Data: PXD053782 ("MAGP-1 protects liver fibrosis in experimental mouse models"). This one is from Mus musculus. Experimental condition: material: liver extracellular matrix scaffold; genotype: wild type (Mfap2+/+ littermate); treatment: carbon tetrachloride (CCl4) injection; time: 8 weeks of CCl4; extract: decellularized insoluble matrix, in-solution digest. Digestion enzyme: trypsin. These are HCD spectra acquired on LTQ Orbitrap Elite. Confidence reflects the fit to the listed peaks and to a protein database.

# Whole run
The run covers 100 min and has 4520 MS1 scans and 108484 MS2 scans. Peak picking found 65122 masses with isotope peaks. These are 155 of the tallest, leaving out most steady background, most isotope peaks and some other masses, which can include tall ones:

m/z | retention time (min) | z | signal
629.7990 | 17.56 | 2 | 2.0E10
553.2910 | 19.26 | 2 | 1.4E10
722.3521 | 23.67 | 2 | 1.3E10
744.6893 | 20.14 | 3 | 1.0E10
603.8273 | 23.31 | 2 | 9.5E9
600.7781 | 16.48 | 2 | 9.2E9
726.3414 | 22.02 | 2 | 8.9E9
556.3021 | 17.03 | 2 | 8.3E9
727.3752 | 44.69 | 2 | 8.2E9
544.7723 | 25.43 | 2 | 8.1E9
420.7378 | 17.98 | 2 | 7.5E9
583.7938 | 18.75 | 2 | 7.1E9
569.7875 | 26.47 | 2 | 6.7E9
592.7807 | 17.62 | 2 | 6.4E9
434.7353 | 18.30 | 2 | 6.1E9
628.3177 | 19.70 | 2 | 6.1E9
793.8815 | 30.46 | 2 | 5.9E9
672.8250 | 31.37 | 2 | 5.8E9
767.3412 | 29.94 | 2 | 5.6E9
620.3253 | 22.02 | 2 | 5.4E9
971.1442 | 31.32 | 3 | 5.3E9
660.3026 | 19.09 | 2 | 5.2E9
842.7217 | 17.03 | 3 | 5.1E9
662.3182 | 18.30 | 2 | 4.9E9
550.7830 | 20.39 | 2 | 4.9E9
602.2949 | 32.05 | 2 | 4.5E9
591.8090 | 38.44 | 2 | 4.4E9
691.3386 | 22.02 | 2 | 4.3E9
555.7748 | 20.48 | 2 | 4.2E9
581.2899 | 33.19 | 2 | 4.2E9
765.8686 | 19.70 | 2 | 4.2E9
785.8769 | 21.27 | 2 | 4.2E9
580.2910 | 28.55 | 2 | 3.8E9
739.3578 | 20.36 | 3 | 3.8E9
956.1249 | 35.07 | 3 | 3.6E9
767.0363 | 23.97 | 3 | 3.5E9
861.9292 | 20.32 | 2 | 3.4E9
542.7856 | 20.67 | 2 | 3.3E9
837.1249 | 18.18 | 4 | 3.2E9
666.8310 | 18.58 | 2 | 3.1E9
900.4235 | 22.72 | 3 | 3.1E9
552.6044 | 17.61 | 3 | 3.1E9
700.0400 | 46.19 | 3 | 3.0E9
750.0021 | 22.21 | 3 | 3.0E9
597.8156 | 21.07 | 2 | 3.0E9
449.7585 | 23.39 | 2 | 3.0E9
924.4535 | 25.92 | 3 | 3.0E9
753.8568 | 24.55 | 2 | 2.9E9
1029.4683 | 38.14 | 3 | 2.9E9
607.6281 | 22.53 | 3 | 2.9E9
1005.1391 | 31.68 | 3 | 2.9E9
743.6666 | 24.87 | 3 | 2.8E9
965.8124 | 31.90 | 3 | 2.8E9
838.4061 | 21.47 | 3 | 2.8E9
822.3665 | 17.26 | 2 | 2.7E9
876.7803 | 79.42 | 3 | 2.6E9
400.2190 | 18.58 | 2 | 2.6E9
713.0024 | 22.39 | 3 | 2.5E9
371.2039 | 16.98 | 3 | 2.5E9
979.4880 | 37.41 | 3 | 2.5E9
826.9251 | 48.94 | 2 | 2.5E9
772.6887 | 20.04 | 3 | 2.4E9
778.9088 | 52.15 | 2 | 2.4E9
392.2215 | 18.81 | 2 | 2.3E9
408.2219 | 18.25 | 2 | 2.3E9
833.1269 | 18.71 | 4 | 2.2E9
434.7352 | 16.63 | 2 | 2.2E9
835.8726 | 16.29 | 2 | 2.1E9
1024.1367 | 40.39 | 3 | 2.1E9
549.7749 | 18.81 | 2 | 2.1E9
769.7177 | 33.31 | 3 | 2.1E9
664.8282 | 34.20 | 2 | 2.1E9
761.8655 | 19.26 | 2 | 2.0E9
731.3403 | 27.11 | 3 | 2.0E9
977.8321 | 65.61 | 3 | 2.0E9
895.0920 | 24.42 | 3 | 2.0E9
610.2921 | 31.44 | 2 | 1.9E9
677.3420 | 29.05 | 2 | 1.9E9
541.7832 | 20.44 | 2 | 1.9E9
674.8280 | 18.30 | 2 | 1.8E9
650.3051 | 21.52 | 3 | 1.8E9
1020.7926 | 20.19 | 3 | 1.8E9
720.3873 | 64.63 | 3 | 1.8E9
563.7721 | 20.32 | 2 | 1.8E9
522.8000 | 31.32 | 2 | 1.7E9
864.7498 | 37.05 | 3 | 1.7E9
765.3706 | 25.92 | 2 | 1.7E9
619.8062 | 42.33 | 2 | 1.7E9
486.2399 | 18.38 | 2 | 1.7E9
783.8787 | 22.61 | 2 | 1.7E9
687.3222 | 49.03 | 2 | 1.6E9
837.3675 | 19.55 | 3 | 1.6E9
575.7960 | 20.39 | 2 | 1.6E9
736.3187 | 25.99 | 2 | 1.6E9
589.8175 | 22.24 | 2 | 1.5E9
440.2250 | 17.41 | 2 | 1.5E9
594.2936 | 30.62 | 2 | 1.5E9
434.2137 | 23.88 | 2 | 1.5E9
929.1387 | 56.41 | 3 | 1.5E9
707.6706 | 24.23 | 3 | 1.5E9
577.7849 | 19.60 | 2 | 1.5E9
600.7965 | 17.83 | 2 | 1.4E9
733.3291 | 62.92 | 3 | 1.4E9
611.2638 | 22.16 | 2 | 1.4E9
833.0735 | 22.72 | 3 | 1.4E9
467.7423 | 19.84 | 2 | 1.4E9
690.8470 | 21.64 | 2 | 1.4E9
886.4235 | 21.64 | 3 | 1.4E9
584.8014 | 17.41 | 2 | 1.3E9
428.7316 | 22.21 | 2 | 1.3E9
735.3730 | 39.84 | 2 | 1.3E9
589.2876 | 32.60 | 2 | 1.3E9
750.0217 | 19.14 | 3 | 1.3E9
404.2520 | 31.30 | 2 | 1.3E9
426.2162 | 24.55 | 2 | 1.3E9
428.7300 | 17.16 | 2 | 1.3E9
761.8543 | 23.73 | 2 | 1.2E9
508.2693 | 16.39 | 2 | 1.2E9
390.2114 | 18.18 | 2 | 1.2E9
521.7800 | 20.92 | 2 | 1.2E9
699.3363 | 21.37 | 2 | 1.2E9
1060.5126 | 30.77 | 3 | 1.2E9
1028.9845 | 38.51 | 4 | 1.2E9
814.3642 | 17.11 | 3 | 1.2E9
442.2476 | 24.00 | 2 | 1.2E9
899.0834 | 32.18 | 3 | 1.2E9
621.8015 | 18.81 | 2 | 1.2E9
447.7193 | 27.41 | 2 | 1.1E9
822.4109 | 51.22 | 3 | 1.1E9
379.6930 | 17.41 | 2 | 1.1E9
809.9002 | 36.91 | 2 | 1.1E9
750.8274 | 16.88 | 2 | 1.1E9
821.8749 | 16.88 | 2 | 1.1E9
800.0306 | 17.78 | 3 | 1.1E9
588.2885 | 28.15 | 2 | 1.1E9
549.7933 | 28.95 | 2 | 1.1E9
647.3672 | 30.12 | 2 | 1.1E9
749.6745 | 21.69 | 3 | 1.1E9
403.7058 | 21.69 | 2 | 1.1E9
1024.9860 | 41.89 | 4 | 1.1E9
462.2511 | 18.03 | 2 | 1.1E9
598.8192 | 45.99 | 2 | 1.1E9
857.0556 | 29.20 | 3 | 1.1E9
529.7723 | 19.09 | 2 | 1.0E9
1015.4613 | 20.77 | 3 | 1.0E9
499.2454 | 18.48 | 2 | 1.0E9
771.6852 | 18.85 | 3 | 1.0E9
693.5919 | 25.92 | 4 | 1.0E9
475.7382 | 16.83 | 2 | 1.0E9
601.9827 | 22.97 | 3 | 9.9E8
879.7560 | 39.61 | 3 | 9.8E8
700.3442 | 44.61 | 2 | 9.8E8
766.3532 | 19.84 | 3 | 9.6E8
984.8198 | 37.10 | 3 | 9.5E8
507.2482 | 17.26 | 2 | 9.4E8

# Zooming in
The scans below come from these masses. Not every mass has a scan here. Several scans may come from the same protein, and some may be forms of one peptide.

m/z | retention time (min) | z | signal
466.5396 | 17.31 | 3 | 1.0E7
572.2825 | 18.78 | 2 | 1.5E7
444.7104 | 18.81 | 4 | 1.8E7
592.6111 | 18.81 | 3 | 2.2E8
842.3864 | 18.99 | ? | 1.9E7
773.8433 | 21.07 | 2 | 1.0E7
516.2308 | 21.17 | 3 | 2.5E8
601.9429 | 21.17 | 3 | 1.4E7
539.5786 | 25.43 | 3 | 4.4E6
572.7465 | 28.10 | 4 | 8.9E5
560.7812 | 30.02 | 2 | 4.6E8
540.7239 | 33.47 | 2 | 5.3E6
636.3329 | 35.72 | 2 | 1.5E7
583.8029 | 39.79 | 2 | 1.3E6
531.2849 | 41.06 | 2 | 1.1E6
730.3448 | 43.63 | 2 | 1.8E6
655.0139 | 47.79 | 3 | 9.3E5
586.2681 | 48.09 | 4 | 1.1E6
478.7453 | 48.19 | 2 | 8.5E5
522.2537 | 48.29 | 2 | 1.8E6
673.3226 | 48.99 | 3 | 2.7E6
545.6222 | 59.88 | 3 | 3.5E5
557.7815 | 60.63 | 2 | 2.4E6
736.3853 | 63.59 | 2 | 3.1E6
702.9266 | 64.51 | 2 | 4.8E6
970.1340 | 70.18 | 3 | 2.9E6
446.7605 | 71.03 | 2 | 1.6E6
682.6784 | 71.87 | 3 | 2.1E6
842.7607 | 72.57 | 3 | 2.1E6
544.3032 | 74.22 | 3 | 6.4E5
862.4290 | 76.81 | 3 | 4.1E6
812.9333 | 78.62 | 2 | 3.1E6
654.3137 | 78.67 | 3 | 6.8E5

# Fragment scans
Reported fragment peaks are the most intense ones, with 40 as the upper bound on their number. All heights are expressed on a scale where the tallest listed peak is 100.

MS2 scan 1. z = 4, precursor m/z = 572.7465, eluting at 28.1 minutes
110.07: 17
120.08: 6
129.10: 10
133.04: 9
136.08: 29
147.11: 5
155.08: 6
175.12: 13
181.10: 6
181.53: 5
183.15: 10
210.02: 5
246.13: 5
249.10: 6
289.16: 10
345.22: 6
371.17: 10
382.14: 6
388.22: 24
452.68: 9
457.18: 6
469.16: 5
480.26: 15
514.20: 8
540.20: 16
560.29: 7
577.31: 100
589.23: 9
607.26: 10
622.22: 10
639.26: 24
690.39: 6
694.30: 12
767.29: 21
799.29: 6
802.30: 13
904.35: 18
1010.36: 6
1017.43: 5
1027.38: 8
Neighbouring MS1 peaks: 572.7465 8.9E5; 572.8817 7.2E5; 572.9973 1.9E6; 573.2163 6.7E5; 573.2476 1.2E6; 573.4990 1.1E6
Top hit: YQEHEDVPIC[Carbamidomethyl]IHC[Carbamidomethyl]SAGC[Carbamidomethyl]GR
Estimated confidence: very likely, 90%
From: Tyrosine-protein phosphatase non-receptor type 12 (Ptpn12, P35831)
Peaks accounted for: 110.07 imm(H); 133.04 imm(C(cam)); 136.08 imm(Y); 175.12 y1; 371.17 internal-PIC[Carbamidomethyl]; 382.14 internal-HED; 452.68 y8^2; 589.23 y10^2; 607.26 y6; 694.30 y12^2; 767.29 y7; 802.30 b6; 904.35 y8; 1017.43 y9

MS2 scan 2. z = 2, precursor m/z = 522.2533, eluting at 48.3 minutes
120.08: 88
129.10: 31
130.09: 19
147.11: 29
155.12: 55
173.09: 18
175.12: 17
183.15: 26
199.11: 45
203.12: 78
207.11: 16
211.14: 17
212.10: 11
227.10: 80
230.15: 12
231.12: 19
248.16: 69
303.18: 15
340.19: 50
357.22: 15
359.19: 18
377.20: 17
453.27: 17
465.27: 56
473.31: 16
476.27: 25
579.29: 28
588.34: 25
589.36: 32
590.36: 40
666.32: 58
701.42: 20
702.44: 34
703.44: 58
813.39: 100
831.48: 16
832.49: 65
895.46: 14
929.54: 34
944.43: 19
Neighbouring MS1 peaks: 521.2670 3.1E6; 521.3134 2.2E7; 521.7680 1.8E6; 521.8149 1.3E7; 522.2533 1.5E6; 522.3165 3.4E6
Top hit: VMFSFEAGR
Estimated confidence: near certain, 99%
From: Docking protein 1 (Dok1, P97465)
Peaks accounted for: 120.08 imm(F); 175.12 y1; 203.12 a2; 231.12 b2; 303.18 y3; 579.29 y5; 666.32 y6; 813.39 y7; 944.43 y8
Probably mixed in: LPEILVETK, 2+, precursor 521.31. Ions: 147.11 y1; 211.14 b2; 248.16 y2; 340.19 b3; 377.20 y3; 453.27 b4; 476.27 y4; 589.36 y5; 702.44 y6; 831.48 y7

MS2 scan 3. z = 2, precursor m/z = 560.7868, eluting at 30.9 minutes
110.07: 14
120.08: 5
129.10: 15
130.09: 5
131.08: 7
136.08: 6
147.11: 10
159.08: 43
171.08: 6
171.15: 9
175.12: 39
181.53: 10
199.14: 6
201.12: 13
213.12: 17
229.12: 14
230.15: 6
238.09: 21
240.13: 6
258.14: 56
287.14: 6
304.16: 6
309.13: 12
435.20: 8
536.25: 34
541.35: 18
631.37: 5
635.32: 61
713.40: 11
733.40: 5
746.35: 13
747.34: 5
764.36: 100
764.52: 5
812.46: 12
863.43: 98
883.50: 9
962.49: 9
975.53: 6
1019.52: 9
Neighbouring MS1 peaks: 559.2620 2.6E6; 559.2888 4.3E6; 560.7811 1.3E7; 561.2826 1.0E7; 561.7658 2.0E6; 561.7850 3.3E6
Top hit: TGVVEVTMER
Estimated confidence: near certain, 99%
From: Interferon-inducible GTPase 1 (Iigp1, Q9QZ85)
Peaks accounted for: 131.08 a2; 159.08 b2; 171.15 internal-VV-CO; 175.12 y1; 199.14 internal-VV; 201.12 internal-VT; 229.12 internal-VE; 230.15 a3; 240.13 b3-H2O; 258.14 b3; 287.14 y2-NH3; 304.16 y2; 435.20 y3; 536.25 y4; 635.32 y5; 746.35 y6-H2O; 747.34 y6-NH3; 764.36 y6; 863.43 y7; 962.49 y8; 1019.52 y9

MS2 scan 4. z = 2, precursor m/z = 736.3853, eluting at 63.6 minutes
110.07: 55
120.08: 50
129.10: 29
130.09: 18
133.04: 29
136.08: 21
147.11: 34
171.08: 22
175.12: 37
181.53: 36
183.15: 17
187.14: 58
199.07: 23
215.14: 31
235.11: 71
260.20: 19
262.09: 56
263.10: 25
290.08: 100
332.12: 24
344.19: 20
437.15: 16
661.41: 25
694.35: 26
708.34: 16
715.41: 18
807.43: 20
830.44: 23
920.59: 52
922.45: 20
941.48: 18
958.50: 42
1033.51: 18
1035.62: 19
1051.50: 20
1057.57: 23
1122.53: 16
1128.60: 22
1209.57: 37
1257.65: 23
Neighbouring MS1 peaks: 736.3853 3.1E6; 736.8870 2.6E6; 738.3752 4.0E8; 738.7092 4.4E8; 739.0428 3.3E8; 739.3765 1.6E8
Top hit: C[Carbamidomethyl]EFDPLHTVLLK
Estimated confidence: very likely, 85%
Other possibilities: TLEAVQDLLEQGR - long shot, 5%
The evidence is split between these peptides.
From: Cordon-bleu protein-like 1 (Cobll1, Q3UMF0)
Peaks accounted for, taking the likeliest candidate: 110.07 imm(H); 120.08 imm(F); 129.10 y1-H2O; 130.09 y1-NH3; 133.04 a1; 147.11 y1; 260.20 y2; 262.09 a2; 290.08 b2; 437.15 b3; 661.41 internal-PLHTVL; 920.59 y8; 1035.62 y9

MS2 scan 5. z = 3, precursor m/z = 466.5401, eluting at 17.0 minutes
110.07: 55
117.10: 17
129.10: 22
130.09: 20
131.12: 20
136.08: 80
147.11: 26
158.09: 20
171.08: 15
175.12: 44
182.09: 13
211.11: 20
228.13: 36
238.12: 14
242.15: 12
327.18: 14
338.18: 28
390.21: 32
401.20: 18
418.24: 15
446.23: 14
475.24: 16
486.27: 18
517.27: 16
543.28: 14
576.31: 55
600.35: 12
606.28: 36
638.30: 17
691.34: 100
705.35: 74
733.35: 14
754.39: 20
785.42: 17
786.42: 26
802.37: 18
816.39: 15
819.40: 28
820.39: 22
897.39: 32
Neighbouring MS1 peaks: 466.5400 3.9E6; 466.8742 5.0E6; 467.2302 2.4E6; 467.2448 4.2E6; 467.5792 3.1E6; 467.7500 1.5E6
Top hit: no reliable match

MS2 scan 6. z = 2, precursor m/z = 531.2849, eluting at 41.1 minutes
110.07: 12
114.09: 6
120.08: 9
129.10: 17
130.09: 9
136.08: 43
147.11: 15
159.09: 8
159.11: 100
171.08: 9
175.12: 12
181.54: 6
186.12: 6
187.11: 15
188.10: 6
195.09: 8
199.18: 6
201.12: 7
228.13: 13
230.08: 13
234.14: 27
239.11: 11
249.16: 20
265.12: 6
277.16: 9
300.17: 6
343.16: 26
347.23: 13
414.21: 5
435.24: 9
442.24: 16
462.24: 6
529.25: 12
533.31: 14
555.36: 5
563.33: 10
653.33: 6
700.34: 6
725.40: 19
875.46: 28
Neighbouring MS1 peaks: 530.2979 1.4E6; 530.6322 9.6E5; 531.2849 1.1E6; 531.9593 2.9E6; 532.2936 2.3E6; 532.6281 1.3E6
Top hit: SVDNIWISK
Estimated confidence: near certain, 99%
From: Endonuclease/exonuclease/phosphatase family domain-containing protein 1 (Eepd1, Q3TGW2)
Peaks accounted for: 129.10 y1-H2O; 130.09 y1-NH3; 147.11 y1; 159.09 imm(W); 159.11 a2; 187.11 b2; 234.14 y2; 343.16 internal-DNI; 347.23 y3; 414.21 internal-NIW; 533.31 y4; 875.46 y7

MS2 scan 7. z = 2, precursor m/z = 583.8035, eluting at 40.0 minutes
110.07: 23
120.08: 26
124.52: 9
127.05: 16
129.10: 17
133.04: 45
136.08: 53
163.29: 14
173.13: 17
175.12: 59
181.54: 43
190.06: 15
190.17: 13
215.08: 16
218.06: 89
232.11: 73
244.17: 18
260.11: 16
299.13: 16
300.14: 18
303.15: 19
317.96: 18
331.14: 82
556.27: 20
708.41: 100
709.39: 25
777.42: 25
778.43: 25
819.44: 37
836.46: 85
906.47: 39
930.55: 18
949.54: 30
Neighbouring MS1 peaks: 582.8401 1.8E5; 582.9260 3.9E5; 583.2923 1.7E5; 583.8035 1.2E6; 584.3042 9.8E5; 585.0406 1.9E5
Top hit: C[Carbamidomethyl]GLQGSYILR
Estimated confidence: very likely, 90%
From: Docking protein 1 (Dok1, P97465)
Peaks accounted for: 133.04 a1; 136.08 imm(Y); 175.12 y1; 190.06 a2; 218.06 b2; 331.14 b3; 708.41 y6; 819.44 y7-NH3; 836.46 y7; 949.54 y8

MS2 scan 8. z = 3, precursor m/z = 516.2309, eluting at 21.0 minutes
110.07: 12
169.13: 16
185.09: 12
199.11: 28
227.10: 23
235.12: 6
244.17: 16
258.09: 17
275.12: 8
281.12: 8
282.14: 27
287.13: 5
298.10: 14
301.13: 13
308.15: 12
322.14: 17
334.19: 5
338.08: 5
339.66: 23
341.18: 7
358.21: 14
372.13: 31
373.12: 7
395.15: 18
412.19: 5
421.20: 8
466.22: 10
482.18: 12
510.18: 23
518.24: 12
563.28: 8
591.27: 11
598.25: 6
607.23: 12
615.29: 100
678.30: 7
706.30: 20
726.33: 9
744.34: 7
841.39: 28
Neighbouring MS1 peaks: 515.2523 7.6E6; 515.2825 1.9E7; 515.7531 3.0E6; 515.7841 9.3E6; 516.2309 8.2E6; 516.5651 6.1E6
Top hit: DPC[Carbamidomethyl]HPVPEPC[Carbamidomethyl]NPK
Estimated confidence: near certain, 99%
From: Cornifin-A (Sprr1a, Q62266)
Peaks accounted for: 110.07 imm(H); 185.09 a2; 199.11 internal-PE-CO; 227.10 internal-PE; 235.12 internal-HP; 244.17 y2; 258.09 internal-PC[Carbamidomethyl]; 298.10 internal-C[Carbamidomethyl]H; 308.15 y5^2; 334.19 internal-HPV; 341.18 y3-NH3; 358.21 y3; 372.13 internal-PC[Carbamidomethyl]N; 395.15 internal-PC[Carbamidomethyl]H; 412.19 y7-H2O^2; 421.20 y7^2; 482.18 a4; 510.18 b4; 518.24 y4; 591.27 internal-PC[Carbamidomethyl]HPV; 607.23 b5; 615.29 y5; 678.30 a6; 706.30 b6; 726.33 y6-H2O; 744.34 y6; 841.39 y7

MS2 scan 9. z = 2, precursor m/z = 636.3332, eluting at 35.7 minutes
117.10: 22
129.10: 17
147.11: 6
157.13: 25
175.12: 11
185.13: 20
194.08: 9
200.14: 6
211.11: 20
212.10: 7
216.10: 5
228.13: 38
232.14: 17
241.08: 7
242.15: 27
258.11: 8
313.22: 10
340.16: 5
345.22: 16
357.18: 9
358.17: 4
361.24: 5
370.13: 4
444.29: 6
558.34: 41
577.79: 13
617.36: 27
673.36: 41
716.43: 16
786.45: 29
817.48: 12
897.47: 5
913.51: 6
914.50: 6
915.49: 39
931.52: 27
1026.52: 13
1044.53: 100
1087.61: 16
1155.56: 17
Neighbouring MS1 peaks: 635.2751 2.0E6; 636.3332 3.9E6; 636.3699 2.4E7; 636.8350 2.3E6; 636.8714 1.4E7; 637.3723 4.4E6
Top hit: VQEEIDNVIGR
Estimated confidence: near certain, 99%
From: Cytochrome P450, family 2, subfamily c, polypeptide 68 (Cyp2c68, K7N6C2)
Peaks accounted for: 175.12 y1; 200.14 a2; 211.11 b2-NH3; 228.13 b2; 232.14 y2; 258.11 internal-QE; 345.22 y3; 357.18 b3; 444.29 y4; 558.34 y5; 577.79 y10-H2O^2; 673.36 y6; 786.45 y7; 915.49 y8; 1026.52 y9-H2O; 1044.53 y9; 1155.56 y10-NH3
Probably mixed in: ALGVNTVGAQTLK, 2+, precursor 636.37. Ions: 147.11 y1; 185.13 b2; 242.15 b3; 361.24 y3; 617.36 y6; 716.43 y7; 817.48 y8; 931.52 y9; 1087.61 y11

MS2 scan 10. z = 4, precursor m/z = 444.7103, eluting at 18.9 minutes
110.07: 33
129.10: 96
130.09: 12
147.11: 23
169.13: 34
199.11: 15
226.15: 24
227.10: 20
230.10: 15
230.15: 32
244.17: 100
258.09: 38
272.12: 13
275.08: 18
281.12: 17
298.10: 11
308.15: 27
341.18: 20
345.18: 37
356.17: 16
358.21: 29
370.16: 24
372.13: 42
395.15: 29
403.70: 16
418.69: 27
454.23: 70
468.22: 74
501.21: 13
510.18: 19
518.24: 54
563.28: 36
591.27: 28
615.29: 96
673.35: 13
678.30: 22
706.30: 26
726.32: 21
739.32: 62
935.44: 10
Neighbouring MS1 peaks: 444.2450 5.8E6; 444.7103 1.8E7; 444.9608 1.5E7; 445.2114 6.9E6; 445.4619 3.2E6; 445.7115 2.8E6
Compared with scan 8, this peptide measures about 229.14 Da heavier. The peaks in common include that scan's y2, y3, y4, y5 and y5^2. Moved by the same mass: that scan's b4 to 739.32 (b6 here), b6 to 935.44 (b8 here).
Top hit: TKDPC[Carbamidomethyl]HPVPEPC[Carbamidomethyl]NPK
Estimated confidence: near certain, 99%
From: Cornifin-A (Sprr1a, Q62266)
Peaks accounted for: 110.07 imm(H); 129.10 y1-H2O; 130.09 y1-NH3; 147.11 y1; 199.11 internal-PE-CO; 226.15 y2-H2O; 227.10 internal-PE; 230.10 internal-PC[Carbamidomethyl]-CO; 230.15 b2; 244.17 y2; 258.09 internal-PC[Carbamidomethyl]; 275.08 internal-C[Carbamidomethyl]N; 298.10 internal-C[Carbamidomethyl]H; 308.15 y5^2; 341.18 y3-NH3; 345.18 b3; 358.21 y3; 370.16 b6^2; 372.13 internal-PC[Carbamidomethyl]N; 395.15 internal-PC[Carbamidomethyl]H; 418.69 b7^2; 468.22 b8^2; 501.21 y4-NH3; 510.18 internal-DPC[Carbamidomethyl]H; 518.24 y4; 591.27 internal-PC[Carbamidomethyl]HPV; 615.29 y5; 726.32 y6-H2O; 739.32 b6; 935.44 b8

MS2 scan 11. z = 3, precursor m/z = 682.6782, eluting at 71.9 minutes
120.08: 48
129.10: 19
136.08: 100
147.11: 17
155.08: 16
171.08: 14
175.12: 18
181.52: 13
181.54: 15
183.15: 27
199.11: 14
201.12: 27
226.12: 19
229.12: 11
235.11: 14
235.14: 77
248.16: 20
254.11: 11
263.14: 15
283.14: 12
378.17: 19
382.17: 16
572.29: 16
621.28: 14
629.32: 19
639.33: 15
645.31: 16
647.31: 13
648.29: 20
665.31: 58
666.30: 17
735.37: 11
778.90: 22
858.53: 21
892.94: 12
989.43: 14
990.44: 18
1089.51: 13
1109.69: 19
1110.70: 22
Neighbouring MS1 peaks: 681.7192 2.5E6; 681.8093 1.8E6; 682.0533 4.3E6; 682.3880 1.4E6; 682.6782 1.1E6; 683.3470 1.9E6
Top hit: YVDLGPISLVHEVTC[Carbamidomethyl]DTK
Estimated confidence: very likely, 90%
From: a variant or close relative of Cytochrome P450, family 2, subfamily c, polypeptide 68 (Cyp2c68, K7N6C2)
Peaks accounted for: 129.10 y1-H2O; 136.08 imm(Y); 147.11 y1; 235.14 a2; 248.16 y2; 263.14 b2; 378.17 b3; 645.31 b6; 989.43 y8

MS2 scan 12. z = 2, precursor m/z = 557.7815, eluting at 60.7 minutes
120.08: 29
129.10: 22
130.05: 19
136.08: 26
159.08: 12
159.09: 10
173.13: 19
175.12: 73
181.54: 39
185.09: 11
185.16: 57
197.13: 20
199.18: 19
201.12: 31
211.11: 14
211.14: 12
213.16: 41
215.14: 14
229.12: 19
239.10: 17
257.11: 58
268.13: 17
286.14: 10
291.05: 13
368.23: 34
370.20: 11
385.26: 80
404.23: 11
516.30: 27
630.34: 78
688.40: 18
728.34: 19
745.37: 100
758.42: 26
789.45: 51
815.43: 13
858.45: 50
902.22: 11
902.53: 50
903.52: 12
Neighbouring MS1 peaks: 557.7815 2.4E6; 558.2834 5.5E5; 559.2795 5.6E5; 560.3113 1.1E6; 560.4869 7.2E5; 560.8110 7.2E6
Top hit: [Formyl]-VELDNMPLR
Estimated confidence: very likely, 85%
From: Non-POU domain-containing octamer-binding protein (Nono, Q99K48)
Peaks accounted for: 175.12 y1; 211.14 internal-PL; 229.12 a2; 239.10 b2-H2O; 257.11 b2; 368.23 y3-NH3; 370.20 b3; 385.26 y3; 516.30 y4; 630.34 y5; 728.34 y6-NH3; 745.37 y6; 858.45 y7

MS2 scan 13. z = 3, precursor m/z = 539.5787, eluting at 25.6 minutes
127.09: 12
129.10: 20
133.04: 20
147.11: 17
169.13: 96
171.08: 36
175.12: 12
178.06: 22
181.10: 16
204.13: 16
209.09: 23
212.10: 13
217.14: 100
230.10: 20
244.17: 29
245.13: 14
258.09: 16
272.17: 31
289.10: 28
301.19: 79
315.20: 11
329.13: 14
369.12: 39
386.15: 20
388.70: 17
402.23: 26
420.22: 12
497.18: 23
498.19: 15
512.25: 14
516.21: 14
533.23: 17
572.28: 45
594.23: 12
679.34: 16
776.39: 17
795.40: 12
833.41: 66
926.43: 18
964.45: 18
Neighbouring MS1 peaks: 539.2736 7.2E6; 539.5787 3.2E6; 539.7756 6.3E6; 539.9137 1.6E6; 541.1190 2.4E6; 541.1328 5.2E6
Top hit: [Gln->pyro-Glu]-QPC[Carbamidomethyl]QPPPQEPC[Carbamidomethyl]APK
Estimated confidence: near certain, 99%
From: Cornifin-A (Sprr1a, Q62266)
Peaks accounted for: 129.10 y1-H2O; 133.04 imm(C(cam)); 147.11 y1; 181.10 a2; 209.09 b2; 244.17 y2; 315.20 y3; 329.13 internal-PC[Carbamidomethyl]A; 369.12 b3; 386.15 internal-PC[Carbamidomethyl]Q; 420.22 internal-QPPP; 497.18 b4; 512.25 y9^2; 572.28 y5; 594.23 b5; 926.43 y8

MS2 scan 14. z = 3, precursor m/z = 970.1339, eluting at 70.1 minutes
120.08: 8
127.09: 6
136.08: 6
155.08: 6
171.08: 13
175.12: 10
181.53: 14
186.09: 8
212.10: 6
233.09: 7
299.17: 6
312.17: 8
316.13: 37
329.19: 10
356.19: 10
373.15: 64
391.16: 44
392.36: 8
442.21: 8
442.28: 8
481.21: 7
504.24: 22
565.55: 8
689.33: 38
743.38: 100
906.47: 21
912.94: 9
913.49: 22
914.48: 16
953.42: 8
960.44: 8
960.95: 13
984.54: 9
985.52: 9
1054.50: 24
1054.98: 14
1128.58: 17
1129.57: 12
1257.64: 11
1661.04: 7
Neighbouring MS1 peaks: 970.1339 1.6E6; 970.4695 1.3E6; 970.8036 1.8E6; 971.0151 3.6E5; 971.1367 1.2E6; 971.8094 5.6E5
Top hit: LPFLDSQTGVAQNNC[Carbamidomethyl]YIWMEKTHR
Estimated confidence: toss-up, 55%
From: Zinc finger protein neuro-d4 (Dpf1, Q9QX66), if the peptide is right
Peaks accounted for: 120.08 imm(F); 136.08 imm(Y); 175.12 y1; 1054.50 y17^2; 1129.57 b11; 1257.64 b12

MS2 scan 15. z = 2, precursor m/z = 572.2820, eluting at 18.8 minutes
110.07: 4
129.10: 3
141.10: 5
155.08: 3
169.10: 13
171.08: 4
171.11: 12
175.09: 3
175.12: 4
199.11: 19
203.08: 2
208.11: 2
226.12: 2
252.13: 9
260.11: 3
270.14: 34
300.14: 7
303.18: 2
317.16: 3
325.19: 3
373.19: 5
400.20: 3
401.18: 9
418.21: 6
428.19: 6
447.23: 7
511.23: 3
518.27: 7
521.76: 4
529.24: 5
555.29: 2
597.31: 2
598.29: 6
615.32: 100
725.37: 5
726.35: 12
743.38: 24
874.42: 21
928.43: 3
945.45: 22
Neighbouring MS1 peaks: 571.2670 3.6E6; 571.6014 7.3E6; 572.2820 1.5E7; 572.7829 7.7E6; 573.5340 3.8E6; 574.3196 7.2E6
Top hit: TPAMQPAGSAGR
Estimated confidence: near certain, 99%
From: a variant or close relative of Cordon-bleu protein-like 1 (Cobll1, Q3UMF0)
Peaks accounted for: 141.10 internal-PA-CO; 169.10 internal-PA; 171.11 a2; 175.09 internal-AM-CO; 175.12 y1; 199.11 b2; 203.08 internal-AM; 226.12 internal-QP; 252.13 b3-H2O; 260.11 internal-MQ; 270.14 b3; 300.14 internal-PAM; 303.18 y3; 373.19 a4; 401.18 b4; 428.19 internal-PAMQ; 447.23 y5; 511.23 b5-H2O; 518.27 y6; 521.76 y11^2; 529.24 b5; 597.31 y7-H2O; 598.29 y7-NH3; 615.32 y7; 725.37 y8-H2O; 726.35 y8-NH3; 743.38 y8; 874.42 y9; 928.43 y10-NH3; 945.45 y10

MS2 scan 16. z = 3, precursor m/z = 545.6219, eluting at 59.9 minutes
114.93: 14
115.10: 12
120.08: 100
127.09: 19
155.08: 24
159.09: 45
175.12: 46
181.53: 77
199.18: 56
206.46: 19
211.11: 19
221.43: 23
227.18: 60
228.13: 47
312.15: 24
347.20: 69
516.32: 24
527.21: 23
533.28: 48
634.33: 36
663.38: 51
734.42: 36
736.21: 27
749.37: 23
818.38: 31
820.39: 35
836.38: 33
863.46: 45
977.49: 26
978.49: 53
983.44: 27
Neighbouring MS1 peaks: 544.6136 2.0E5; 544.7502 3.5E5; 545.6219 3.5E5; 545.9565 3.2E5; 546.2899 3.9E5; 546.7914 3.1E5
Top hit: ILVQPTFSDTWATR
Estimated confidence: near certain, 99%
From: Kinesin family member 13B (Kif13b, A0A286YCV9)
Peaks accounted for: 120.08 imm(F); 159.09 imm(W); 175.12 y1; 199.18 a2; 227.18 b2; 228.13 internal-VQ; 347.20 y3; 533.28 y4; 634.33 y5; 749.37 y6; 818.38 y7-H2O; 836.38 y7; 983.44 y8

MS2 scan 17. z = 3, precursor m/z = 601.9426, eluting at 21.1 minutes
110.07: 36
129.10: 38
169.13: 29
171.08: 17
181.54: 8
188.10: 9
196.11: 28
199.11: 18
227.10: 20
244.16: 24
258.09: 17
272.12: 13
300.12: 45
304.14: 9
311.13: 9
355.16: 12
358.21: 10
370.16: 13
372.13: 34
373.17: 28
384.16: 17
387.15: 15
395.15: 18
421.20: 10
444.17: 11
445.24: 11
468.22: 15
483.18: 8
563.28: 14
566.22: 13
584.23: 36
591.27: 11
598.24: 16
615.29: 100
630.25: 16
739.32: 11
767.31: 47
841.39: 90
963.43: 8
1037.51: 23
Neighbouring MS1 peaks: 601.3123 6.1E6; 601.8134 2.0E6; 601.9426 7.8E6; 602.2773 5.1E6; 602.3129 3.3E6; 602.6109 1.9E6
Relative to scan 10, this peptide measures about 27.99 Da heavier. Shared peaks include that scan's y2, y3 and y5. Moved by the same mass, divided by the ion's charge: that scan's b3 to 373.17, b6 to 767.31, b6^2 to 384.16, b8 to 963.43.
Top hit: [Formyl]-TKDPC[Carbamidomethyl]HPVPEPC[Carbamidomethyl]NPK
Estimated confidence: likely, 70%
Other possibilities: T[Formyl]KDPC[Carbamidomethyl]HPVPEPC[Carbamidomethyl]NPK - long shot, 15%
Positional isomers that this scan does not fully resolve.
From: Cornifin-A (Sprr1a, Q62266)
Peaks accounted for, taking the likeliest candidate: 110.07 imm(H); 129.10 y1-H2O; 227.10 b4-NH3^2; 244.16 y2; 258.09 internal-PC[Carbamidomethyl]; 355.16 b3-H2O; 358.21 y3; 372.13 internal-PC[Carbamidomethyl]N; 373.17 b3; 384.16 b6^2; 395.15 internal-PC[Carbamidomethyl]H; 421.20 y7^2; 591.27 internal-PC[Carbamidomethyl]HPV; 615.29 y5; 630.25 b5; 739.32 a6; 767.31 b6; 841.39 y7; 963.43 b8; 1037.51 y9

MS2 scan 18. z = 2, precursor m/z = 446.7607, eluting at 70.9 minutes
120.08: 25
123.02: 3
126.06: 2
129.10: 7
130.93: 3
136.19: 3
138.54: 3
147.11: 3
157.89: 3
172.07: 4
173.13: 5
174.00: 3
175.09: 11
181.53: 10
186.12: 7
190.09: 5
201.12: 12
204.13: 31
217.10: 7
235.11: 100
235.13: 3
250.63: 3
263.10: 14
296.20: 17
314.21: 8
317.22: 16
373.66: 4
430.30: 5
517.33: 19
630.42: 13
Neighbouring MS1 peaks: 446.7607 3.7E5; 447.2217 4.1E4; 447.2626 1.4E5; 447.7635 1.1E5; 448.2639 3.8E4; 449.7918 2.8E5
Top hit: DFLSLIGK
Estimated confidence: near certain, 99%
From: Cytochrome P450, family 2, subfamily c, polypeptide 68 (Cyp2c68, K7N6C2)
Peaks accounted for: 120.08 imm(F); 129.10 y1-H2O; 147.11 y1; 173.13 internal-LS-CO; 186.12 y2-H2O; 201.12 internal-LS; 204.13 y2; 235.11 a2; 263.10 b2; 296.20 internal-LSL-H2O; 314.21 internal-LSL; 317.22 y3; 517.33 y5; 630.42 y6

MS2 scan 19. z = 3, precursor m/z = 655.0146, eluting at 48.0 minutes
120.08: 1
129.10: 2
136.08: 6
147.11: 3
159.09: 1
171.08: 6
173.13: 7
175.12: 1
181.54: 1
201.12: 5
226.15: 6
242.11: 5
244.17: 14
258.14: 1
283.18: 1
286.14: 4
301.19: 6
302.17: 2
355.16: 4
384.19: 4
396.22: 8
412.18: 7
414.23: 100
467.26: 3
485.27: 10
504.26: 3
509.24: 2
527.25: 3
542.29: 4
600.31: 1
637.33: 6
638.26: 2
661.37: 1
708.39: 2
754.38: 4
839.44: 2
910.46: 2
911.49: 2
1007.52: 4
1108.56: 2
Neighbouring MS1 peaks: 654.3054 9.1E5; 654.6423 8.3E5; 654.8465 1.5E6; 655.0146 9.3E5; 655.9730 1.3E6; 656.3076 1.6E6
Top hit: none found

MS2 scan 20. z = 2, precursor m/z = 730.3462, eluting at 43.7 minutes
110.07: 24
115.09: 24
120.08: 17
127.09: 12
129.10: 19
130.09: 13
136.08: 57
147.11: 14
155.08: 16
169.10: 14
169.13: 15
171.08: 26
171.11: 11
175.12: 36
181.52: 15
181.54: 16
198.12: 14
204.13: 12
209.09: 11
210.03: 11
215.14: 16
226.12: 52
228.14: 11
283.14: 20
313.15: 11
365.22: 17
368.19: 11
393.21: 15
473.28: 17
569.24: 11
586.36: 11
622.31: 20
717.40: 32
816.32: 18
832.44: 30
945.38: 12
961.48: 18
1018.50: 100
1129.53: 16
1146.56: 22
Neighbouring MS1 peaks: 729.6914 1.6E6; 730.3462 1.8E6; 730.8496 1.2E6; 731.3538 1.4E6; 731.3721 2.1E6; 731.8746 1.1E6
Top hit: ESPQGEDMLNAIR
Estimated confidence: near certain, 99%
From: Protein MTSS 1 (Mtss1, Q8R1S4)
Peaks accounted for: 175.12 y1; 283.14 internal-PQG; 313.15 internal-SPQ; 473.28 y4; 586.36 y5; 622.31 y11^2; 717.40 y6; 832.44 y7; 961.48 y8; 1018.50 y9; 1129.53 y10-NH3; 1146.56 y10

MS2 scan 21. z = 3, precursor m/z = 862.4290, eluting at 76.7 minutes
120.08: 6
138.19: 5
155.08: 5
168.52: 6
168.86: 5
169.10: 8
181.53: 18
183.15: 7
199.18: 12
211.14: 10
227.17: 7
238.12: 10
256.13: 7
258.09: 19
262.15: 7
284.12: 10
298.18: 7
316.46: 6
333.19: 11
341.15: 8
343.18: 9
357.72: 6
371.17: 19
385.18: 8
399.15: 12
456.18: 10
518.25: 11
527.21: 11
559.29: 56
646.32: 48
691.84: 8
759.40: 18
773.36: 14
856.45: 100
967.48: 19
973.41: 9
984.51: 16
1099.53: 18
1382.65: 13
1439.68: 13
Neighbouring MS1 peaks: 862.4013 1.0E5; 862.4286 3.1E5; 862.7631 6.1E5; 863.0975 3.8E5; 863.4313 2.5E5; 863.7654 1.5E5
Top hit: LLPASFPC[Carbamidomethyl]IFGPGEDQPLSPEASR
Estimated confidence: very likely, 90%
From: 5-oxoprolinase (Oplah, Q8K010)
Peaks accounted for: 120.08 imm(F); 155.08 internal-GP; 169.10 internal-PA; 183.15 internal-LP-CO; 199.18 a2; 211.14 internal-LP; 227.17 b2; 238.12 internal-PAS-H2O; 256.13 internal-PAS; 258.09 internal-PC[Carbamidomethyl]; 262.15 y2; 284.12 internal-PGE; 298.18 internal-PLS; 333.19 y3; 371.17 internal-PC[Carbamidomethyl]I; 518.25 internal-FPC[Carbamidomethyl]I; 527.21 internal-PGEDQ; 559.29 y5; 646.32 y6; 691.84 y13^2; 759.40 y7; 856.45 y8; 967.48 y9-NH3; 984.51 y9; 1099.53 y10; 1382.65 y13; 1439.68 y14

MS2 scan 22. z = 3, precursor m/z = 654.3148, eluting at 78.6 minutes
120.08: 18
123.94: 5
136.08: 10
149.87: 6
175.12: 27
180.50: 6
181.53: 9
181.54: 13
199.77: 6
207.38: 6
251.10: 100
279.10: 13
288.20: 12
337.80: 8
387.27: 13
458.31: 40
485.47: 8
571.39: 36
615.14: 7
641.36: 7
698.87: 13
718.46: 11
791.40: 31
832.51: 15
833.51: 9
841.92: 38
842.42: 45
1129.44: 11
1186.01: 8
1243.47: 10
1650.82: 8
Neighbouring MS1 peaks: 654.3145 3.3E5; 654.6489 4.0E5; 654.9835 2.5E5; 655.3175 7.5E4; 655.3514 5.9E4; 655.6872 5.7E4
Top hit: DYTGEDVTPENFLAVLR plus a sodium ion in place of a proton (+21.982 Da), site not determined
Estimated confidence: very likely, 90%
From: Legumain (Lgmn, O89017)
Peaks accounted for: 120.08 imm(F); 136.08 imm(Y); 175.12 y1; 251.10 a2; 279.10 b2; 288.20 y2; 387.27 y3; 458.31 y4; 571.39 y5; 718.46 y6; 791.40 y14^2; 832.51 y7; 841.92 y15^2; 842.42 y15^2 iso1; 1129.44 b10; 1243.47 b11

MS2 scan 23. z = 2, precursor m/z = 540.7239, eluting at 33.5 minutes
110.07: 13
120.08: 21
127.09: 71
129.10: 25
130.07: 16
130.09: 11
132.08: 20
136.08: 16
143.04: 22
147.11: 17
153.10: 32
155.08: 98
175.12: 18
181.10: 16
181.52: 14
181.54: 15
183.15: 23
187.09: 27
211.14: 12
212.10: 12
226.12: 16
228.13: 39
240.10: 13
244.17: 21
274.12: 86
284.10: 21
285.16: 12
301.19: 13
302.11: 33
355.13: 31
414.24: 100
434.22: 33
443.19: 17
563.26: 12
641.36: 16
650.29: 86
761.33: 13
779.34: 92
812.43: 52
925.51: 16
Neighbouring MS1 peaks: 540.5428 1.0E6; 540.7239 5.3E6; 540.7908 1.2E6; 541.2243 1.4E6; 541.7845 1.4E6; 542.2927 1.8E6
Top hit: DWESEAMGR
Estimated confidence: near certain, 99%
From: Cordon-bleu protein-like 1 (Cobll1, Q3UMF0)
Peaks accounted for: 175.12 y1; 274.12 a2; 284.10 b2-H2O; 302.11 b2; 434.22 y4; 563.26 y5; 650.29 y6; 761.33 y7-H2O; 779.34 y7

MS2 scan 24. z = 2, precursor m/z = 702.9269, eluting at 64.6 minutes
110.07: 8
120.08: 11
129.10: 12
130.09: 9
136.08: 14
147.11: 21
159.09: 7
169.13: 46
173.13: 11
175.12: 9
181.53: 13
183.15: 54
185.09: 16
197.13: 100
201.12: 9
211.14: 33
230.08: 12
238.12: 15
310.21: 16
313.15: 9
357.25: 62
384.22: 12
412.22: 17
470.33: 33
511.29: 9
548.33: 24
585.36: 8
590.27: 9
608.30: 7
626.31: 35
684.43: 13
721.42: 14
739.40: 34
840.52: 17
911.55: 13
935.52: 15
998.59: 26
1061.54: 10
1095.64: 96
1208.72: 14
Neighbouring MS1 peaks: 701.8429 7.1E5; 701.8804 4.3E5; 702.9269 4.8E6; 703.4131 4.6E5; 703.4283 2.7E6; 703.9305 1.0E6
Top hit: VPLPSAGVVDIPIK
Estimated confidence: near certain, 99%
From: Pseudouridylate synthase RPUSD4, mitochondrial (Rpusd4, Q9CWX4)
Peaks accounted for: 129.10 y1-H2O; 130.09 y1-NH3; 147.11 y1; 169.13 a2; 183.15 internal-PL-CO; 185.09 internal-PS; 197.13 b2; 211.14 internal-PL; 310.21 b3; 313.15 internal-PSAG; 357.25 y3; 412.22 internal-PSAGV; 470.33 y4; 511.29 internal-PSAGVV; 548.33 y11^2; 585.36 y5; 684.43 y6; 721.42 b8; 840.52 y8; 911.55 y9; 935.52 b10; 998.59 y10; 1095.64 y11; 1208.72 y12

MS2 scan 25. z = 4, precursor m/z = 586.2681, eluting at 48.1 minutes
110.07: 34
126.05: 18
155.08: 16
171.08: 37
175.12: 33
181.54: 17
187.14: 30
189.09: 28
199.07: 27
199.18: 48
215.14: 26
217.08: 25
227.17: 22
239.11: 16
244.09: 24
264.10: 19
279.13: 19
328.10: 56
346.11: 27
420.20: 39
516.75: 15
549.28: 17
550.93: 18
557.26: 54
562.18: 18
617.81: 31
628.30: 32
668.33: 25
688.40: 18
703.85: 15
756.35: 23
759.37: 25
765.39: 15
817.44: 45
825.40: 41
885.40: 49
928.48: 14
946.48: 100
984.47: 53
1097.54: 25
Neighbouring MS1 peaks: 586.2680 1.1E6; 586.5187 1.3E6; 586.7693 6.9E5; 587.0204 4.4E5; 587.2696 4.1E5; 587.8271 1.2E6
Top hit: ESM[Oxidation]DTIDQATHLVEQAHNMR
Estimated confidence: near certain, 99%
From: Laminin subunit alpha-4 (Lama4, P97927)
Peaks accounted for: 110.07 imm(H); 175.12 y1; 187.14 internal-TI-CO; 189.09 a2; 199.07 b2-H2O; 215.14 internal-TI; 217.08 b2; 239.11 internal-TH; 244.09 internal-DQ; 279.13 y4^2; 346.11 b3-H2O; 420.20 y3; 549.28 y9^2; 557.26 y4; 562.18 b5-H2O; 617.81 y10^2; 628.30 y5; 668.33 y11^2; 703.85 y12^2; 756.35 y6; 759.37 y13-NH3^2; 825.40 y14^2; 885.40 y7; 984.47 y8; 1097.54 y9

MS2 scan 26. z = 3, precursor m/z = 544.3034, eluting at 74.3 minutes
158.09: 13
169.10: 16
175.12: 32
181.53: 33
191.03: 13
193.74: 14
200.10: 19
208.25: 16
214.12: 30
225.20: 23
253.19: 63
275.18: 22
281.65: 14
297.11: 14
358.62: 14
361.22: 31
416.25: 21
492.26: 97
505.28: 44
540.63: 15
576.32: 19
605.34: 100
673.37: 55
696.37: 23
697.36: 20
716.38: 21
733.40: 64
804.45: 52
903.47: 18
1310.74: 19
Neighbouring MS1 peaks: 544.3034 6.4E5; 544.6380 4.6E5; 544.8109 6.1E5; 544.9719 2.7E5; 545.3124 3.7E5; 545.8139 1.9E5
Top hit: VNINTATLAQLMSVR
Estimated confidence: near certain, 99%
From: Endonuclease/exonuclease/phosphatase family domain-containing protein 1 (Eepd1, Q3TGW2)
Peaks accounted for: 158.09 y1-NH3; 175.12 y1; 200.10 internal-AQ; 214.12 b2; 361.22 y3; 492.26 y4; 605.34 y5; 696.37 b7-H2O; 716.38 y6-NH3; 733.40 y6; 804.45 y7

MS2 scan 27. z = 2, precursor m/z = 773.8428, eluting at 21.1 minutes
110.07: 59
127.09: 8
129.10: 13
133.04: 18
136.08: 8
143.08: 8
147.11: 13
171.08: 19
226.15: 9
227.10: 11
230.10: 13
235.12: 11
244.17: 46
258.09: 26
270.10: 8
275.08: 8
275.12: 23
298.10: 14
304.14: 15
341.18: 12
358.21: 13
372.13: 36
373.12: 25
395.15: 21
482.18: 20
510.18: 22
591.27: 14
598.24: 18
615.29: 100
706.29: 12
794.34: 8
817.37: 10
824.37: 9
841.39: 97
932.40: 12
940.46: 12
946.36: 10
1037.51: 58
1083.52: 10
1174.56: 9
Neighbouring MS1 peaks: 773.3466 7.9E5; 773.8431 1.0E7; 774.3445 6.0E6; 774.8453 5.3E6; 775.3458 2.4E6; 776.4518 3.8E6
Same neutral mass as scan 8, in a different charge state and at about the same time. Recurring here: scan 8's b4, b6, y2, y3, y5 and y7.
Top hit: DPC[Carbamidomethyl]HPVPEPC[Carbamidomethyl]NPK
Estimated confidence: near certain, 99%
From: Cornifin-A (Sprr1a, Q62266)
Peaks accounted for: 110.07 imm(H); 129.10 y1-H2O; 133.04 imm(C(cam)); 147.11 y1; 226.15 y2-H2O; 227.10 internal-PE; 230.10 internal-PC[Carbamidomethyl]-CO; 235.12 internal-HP; 244.17 y2; 258.09 internal-PC[Carbamidomethyl]; 270.10 internal-C[Carbamidomethyl]H-CO; 275.08 internal-C[Carbamidomethyl]N; 298.10 internal-C[Carbamidomethyl]H; 341.18 y3-NH3; 358.21 y3; 372.13 internal-PC[Carbamidomethyl]N; 373.12 b3; 395.15 internal-PC[Carbamidomethyl]H; 482.18 a4; 510.18 b4; 591.27 internal-PC[Carbamidomethyl]HPV; 615.29 y5; 706.29 b6; 824.37 y7-NH3; 841.39 y7; 932.40 b8; 940.46 y8; 1037.51 y9; 1174.56 y10

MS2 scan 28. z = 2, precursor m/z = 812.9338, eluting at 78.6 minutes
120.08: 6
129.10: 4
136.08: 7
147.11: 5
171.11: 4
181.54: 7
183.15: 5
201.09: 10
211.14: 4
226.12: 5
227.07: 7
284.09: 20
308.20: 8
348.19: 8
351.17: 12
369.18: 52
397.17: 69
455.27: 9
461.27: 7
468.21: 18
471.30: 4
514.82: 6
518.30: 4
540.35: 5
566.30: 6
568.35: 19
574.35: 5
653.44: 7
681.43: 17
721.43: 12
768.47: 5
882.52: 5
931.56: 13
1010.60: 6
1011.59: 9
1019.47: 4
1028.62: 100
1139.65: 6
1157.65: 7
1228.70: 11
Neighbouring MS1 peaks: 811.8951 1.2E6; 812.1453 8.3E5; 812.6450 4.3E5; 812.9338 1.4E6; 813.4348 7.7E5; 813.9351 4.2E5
Top hit: EN[Ammonia-loss]GIAEPPIFLLSNK
Estimated confidence: long shot, 35%
Other possibilities: EN[Ammonia-loss]GIAEPPIFLISNK - long shot, 35%
Mass alone cannot separate the I and L versions.
From: Interferon-inducible GTPase 1 (Iigp1, Q9QZ85), if the peptide is right
Peaks accounted for, taking the likeliest candidate: 120.08 imm(F); 129.10 y1-H2O; 147.11 y1; 171.11 internal-GI; 183.15 internal-PI-CO; 201.09 internal-AE; 211.14 internal-PI; 227.07 b2; 284.09 b3; 308.20 internal-PPI; 348.19 y3; 369.18 a4; 397.17 b4; 455.27 internal-PPIF; 461.27 y4; 468.21 b5; 471.30 internal-PIFL; 514.82 y9^2; 568.35 internal-PPIFL; 574.35 y5; 681.43 internal-PPIFLL; 721.43 y6; 931.56 y8; 1010.60 y9-H2O; 1011.59 y9-NH3; 1028.62 y9; 1139.65 y10-H2O; 1157.65 y10; 1228.70 y11

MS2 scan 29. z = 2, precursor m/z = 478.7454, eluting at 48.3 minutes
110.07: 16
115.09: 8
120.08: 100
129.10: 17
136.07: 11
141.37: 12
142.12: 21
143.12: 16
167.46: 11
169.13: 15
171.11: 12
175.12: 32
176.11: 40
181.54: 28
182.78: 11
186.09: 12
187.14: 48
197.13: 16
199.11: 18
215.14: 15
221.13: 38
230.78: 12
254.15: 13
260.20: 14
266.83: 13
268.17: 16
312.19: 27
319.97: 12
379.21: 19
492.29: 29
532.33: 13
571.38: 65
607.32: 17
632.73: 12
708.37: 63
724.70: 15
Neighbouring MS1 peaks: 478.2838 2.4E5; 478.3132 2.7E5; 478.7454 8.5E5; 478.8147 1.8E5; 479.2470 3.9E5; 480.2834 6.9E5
Top hit: TFTDIGFR
Estimated confidence: near certain, 99%
From: Mcf.2 transforming sequence (Mcf2, Q8BLE2)
Peaks accounted for: 120.08 imm(F); 175.12 y1; 221.13 a2; 379.21 y3; 492.29 y4; 607.32 y5; 708.37 y6

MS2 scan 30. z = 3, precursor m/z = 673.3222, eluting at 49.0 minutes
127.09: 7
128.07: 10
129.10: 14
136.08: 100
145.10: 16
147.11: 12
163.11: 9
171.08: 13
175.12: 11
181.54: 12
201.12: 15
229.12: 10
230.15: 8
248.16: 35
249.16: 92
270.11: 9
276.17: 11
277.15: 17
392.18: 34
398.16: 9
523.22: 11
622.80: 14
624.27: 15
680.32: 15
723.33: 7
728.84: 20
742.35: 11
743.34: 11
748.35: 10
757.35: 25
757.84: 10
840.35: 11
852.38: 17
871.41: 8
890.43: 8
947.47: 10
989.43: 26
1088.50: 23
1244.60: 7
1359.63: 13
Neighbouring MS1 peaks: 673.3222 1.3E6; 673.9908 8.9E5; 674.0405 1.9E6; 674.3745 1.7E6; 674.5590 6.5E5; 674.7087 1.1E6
Top hit: YIDLGPN[Deamidated]GVVHEVTC[Carbamidomethyl]DTK
Estimated confidence: near certain, 99%
From: Cytochrome P450, family 2, subfamily c, polypeptide 68 (Cyp2c68, K7N6C2)
Peaks accounted for: 129.10 y1-H2O; 136.08 imm(Y); 147.11 y1; 201.12 internal-VT; 229.12 internal-ID; 230.15 y2-H2O; 248.16 y2; 249.16 a2; 270.11 internal-GPN[Deamidated]; 277.15 b2; 392.18 b3; 523.22 y4; 622.80 y11^2; 624.27 y5; 680.32 y12^2; 723.33 y6; 728.84 y13^2; 748.35 y14-H2O^2; 757.35 y14^2; 852.38 y7; 871.41 y16^2; 989.43 y8; 1088.50 y9; 1244.60 y11; 1359.63 y12

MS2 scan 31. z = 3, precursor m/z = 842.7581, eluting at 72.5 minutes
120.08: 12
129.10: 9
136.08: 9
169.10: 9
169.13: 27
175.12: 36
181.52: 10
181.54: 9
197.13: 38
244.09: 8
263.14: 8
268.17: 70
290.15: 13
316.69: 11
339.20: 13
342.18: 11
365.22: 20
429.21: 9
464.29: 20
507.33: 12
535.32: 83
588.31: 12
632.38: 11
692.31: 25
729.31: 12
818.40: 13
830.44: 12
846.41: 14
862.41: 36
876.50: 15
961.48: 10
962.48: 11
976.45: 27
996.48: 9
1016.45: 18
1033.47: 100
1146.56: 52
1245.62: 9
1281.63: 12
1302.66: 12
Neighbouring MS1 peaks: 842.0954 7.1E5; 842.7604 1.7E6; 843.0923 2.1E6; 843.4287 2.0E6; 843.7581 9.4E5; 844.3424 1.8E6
Top hit: PVAPVAPPFSSSSGVLGNGLC[Carbamidomethyl]ELDR
Estimated confidence: near certain, 99%
From: Transforming growth factor beta-1-induced transcript 1 protein (Tgfb1i1, Q62219)
Peaks accounted for: 120.08 imm(F); 169.10 internal-AP; 169.13 a2; 175.12 y1; 197.13 b2; 268.17 b3; 290.15 y2; 339.20 internal-APVA; 342.18 internal-PPF; 365.22 b4; 429.21 internal-PPFS; 464.29 b5; 507.33 a6; 535.32 b6; 632.38 b7; 692.31 y5; 862.41 y7; 876.50 b9; 976.45 y8; 996.48 y19^2; 1016.45 y9-NH3; 1033.47 y9; 1146.56 y10; 1245.62 y11; 1281.63 b14; 1302.66 y12

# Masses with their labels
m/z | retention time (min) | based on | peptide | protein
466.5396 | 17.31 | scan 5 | unassigned | -
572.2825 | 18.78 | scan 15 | TPAMQPAGSAGR | a variant or close relative of Cobll1
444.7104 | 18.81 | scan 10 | TKDPC[Carbamidomethyl]HPVPEPC[Carbamidomethyl]NPK | Sprr1a
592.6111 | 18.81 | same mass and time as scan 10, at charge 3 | TKDPC[Carbamidomethyl]HPVPEPC[Carbamidomethyl]NPK | Sprr1a
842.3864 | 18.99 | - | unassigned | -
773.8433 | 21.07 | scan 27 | DPC[Carbamidomethyl]HPVPEPC[Carbamidomethyl]NPK | Sprr1a
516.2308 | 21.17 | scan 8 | DPC[Carbamidomethyl]HPVPEPC[Carbamidomethyl]NPK | Sprr1a
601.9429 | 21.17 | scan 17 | [Formyl]-TKDPC[Carbamidomethyl]HPVPEPC[Carbamidomethyl]NPK (site uncertain) | Sprr1a
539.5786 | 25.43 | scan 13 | [Gln->pyro-Glu]-QPC[Carbamidomethyl]QPPPQEPC[Carbamidomethyl]APK | Sprr1a
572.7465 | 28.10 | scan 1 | YQEHEDVPIC[Carbamidomethyl]IHC[Carbamidomethyl]SAGC[Carbamidomethyl]GR | Ptpn12
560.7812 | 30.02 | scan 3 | TGVVEVTMER | Iigp1
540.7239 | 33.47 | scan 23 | DWESEAMGR | Cobll1
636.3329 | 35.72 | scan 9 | VQEEIDNVIGR | Cyp2c68
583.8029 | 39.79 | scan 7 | C[Carbamidomethyl]GLQGSYILR | Dok1
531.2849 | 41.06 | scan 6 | SVDNIWISK | Eepd1
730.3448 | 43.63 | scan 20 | ESPQGEDMLNAIR | Mtss1
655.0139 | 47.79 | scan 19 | unassigned | -
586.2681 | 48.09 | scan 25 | ESM[Oxidation]DTIDQATHLVEQAHNMR | Lama4
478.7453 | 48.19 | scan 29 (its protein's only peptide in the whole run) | TFTDIGFR | Mcf2 (rests on one peptide)
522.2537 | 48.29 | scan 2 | VMFSFEAGR | Dok1
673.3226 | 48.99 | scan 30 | YIDLGPN[Deamidated]GVVHEVTC[Carbamidomethyl]DTK | Cyp2c68
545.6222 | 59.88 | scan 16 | ILVQPTFSDTWATR | Kif13b
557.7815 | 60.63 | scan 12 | [Formyl]-VELDNMPLR | Nono
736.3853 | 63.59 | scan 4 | C[Carbamidomethyl]EFDPLHTVLLK | Cobll1
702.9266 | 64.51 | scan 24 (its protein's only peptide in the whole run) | VPLPSAGVVDIPIK | Rpusd4 (rests on one peptide)
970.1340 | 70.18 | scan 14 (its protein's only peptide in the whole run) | LPFLDSQTGVAQNNC[Carbamidomethyl]YIWMEKTHR (uncertain) | Dpf1, if the peptide is right (rests on one peptide)
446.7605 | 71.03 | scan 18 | DFLSLIGK | Cyp2c68
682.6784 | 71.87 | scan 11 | YVDLGPISLVHEVTC[Carbamidomethyl]DTK | a variant or close relative of Cyp2c68
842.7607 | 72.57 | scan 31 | PVAPVAPPFSSSSGVLGNGLC[Carbamidomethyl]ELDR | Tgfb1i1
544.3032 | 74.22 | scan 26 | VNINTATLAQLMSVR | Eepd1
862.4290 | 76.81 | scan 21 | LLPASFPC[Carbamidomethyl]IFGPGEDQPLSPEASR | Oplah
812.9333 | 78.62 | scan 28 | EN[Ammonia-loss]GIAEPPIFLLSNK (only a guess) | Iigp1, if the peptide is right
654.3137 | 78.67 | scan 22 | DYTGEDVTPENFLAVLR + a sodium ion in place of a proton (+21.982 Da) (site open) | Lgmn

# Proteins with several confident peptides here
- Scans 2 and 7: 2 peptides of Docking protein 1 (Dok1, P97465). These scans cover residues 168-177 and 214-222 of its 482 residues.
- Scans 4, 15 and 23: 3 peptides of Cordon-bleu protein-like 1 (Cobll1, Q3UMF0) or of its close relatives.
- Scans 6 and 26: 2 peptides of Endonuclease/exonuclease/phosphatase family domain-containing protein 1 (Eepd1, Q3TGW2). These scans cover residues 137-151 and 488-496 of its 569 residues.
- Scans 8, 10, 13, 17 and 27: 3 peptides of Cornifin-A (Sprr1a, Q62266). These scans cover residues 23-51 of its 144 residues.
- Scans 9, 11, 18 and 30: 4 peptides of Cytochrome P450, family 2, subfamily c, polypeptide 68 (Cyp2c68, K7N6C2) or of its close relatives.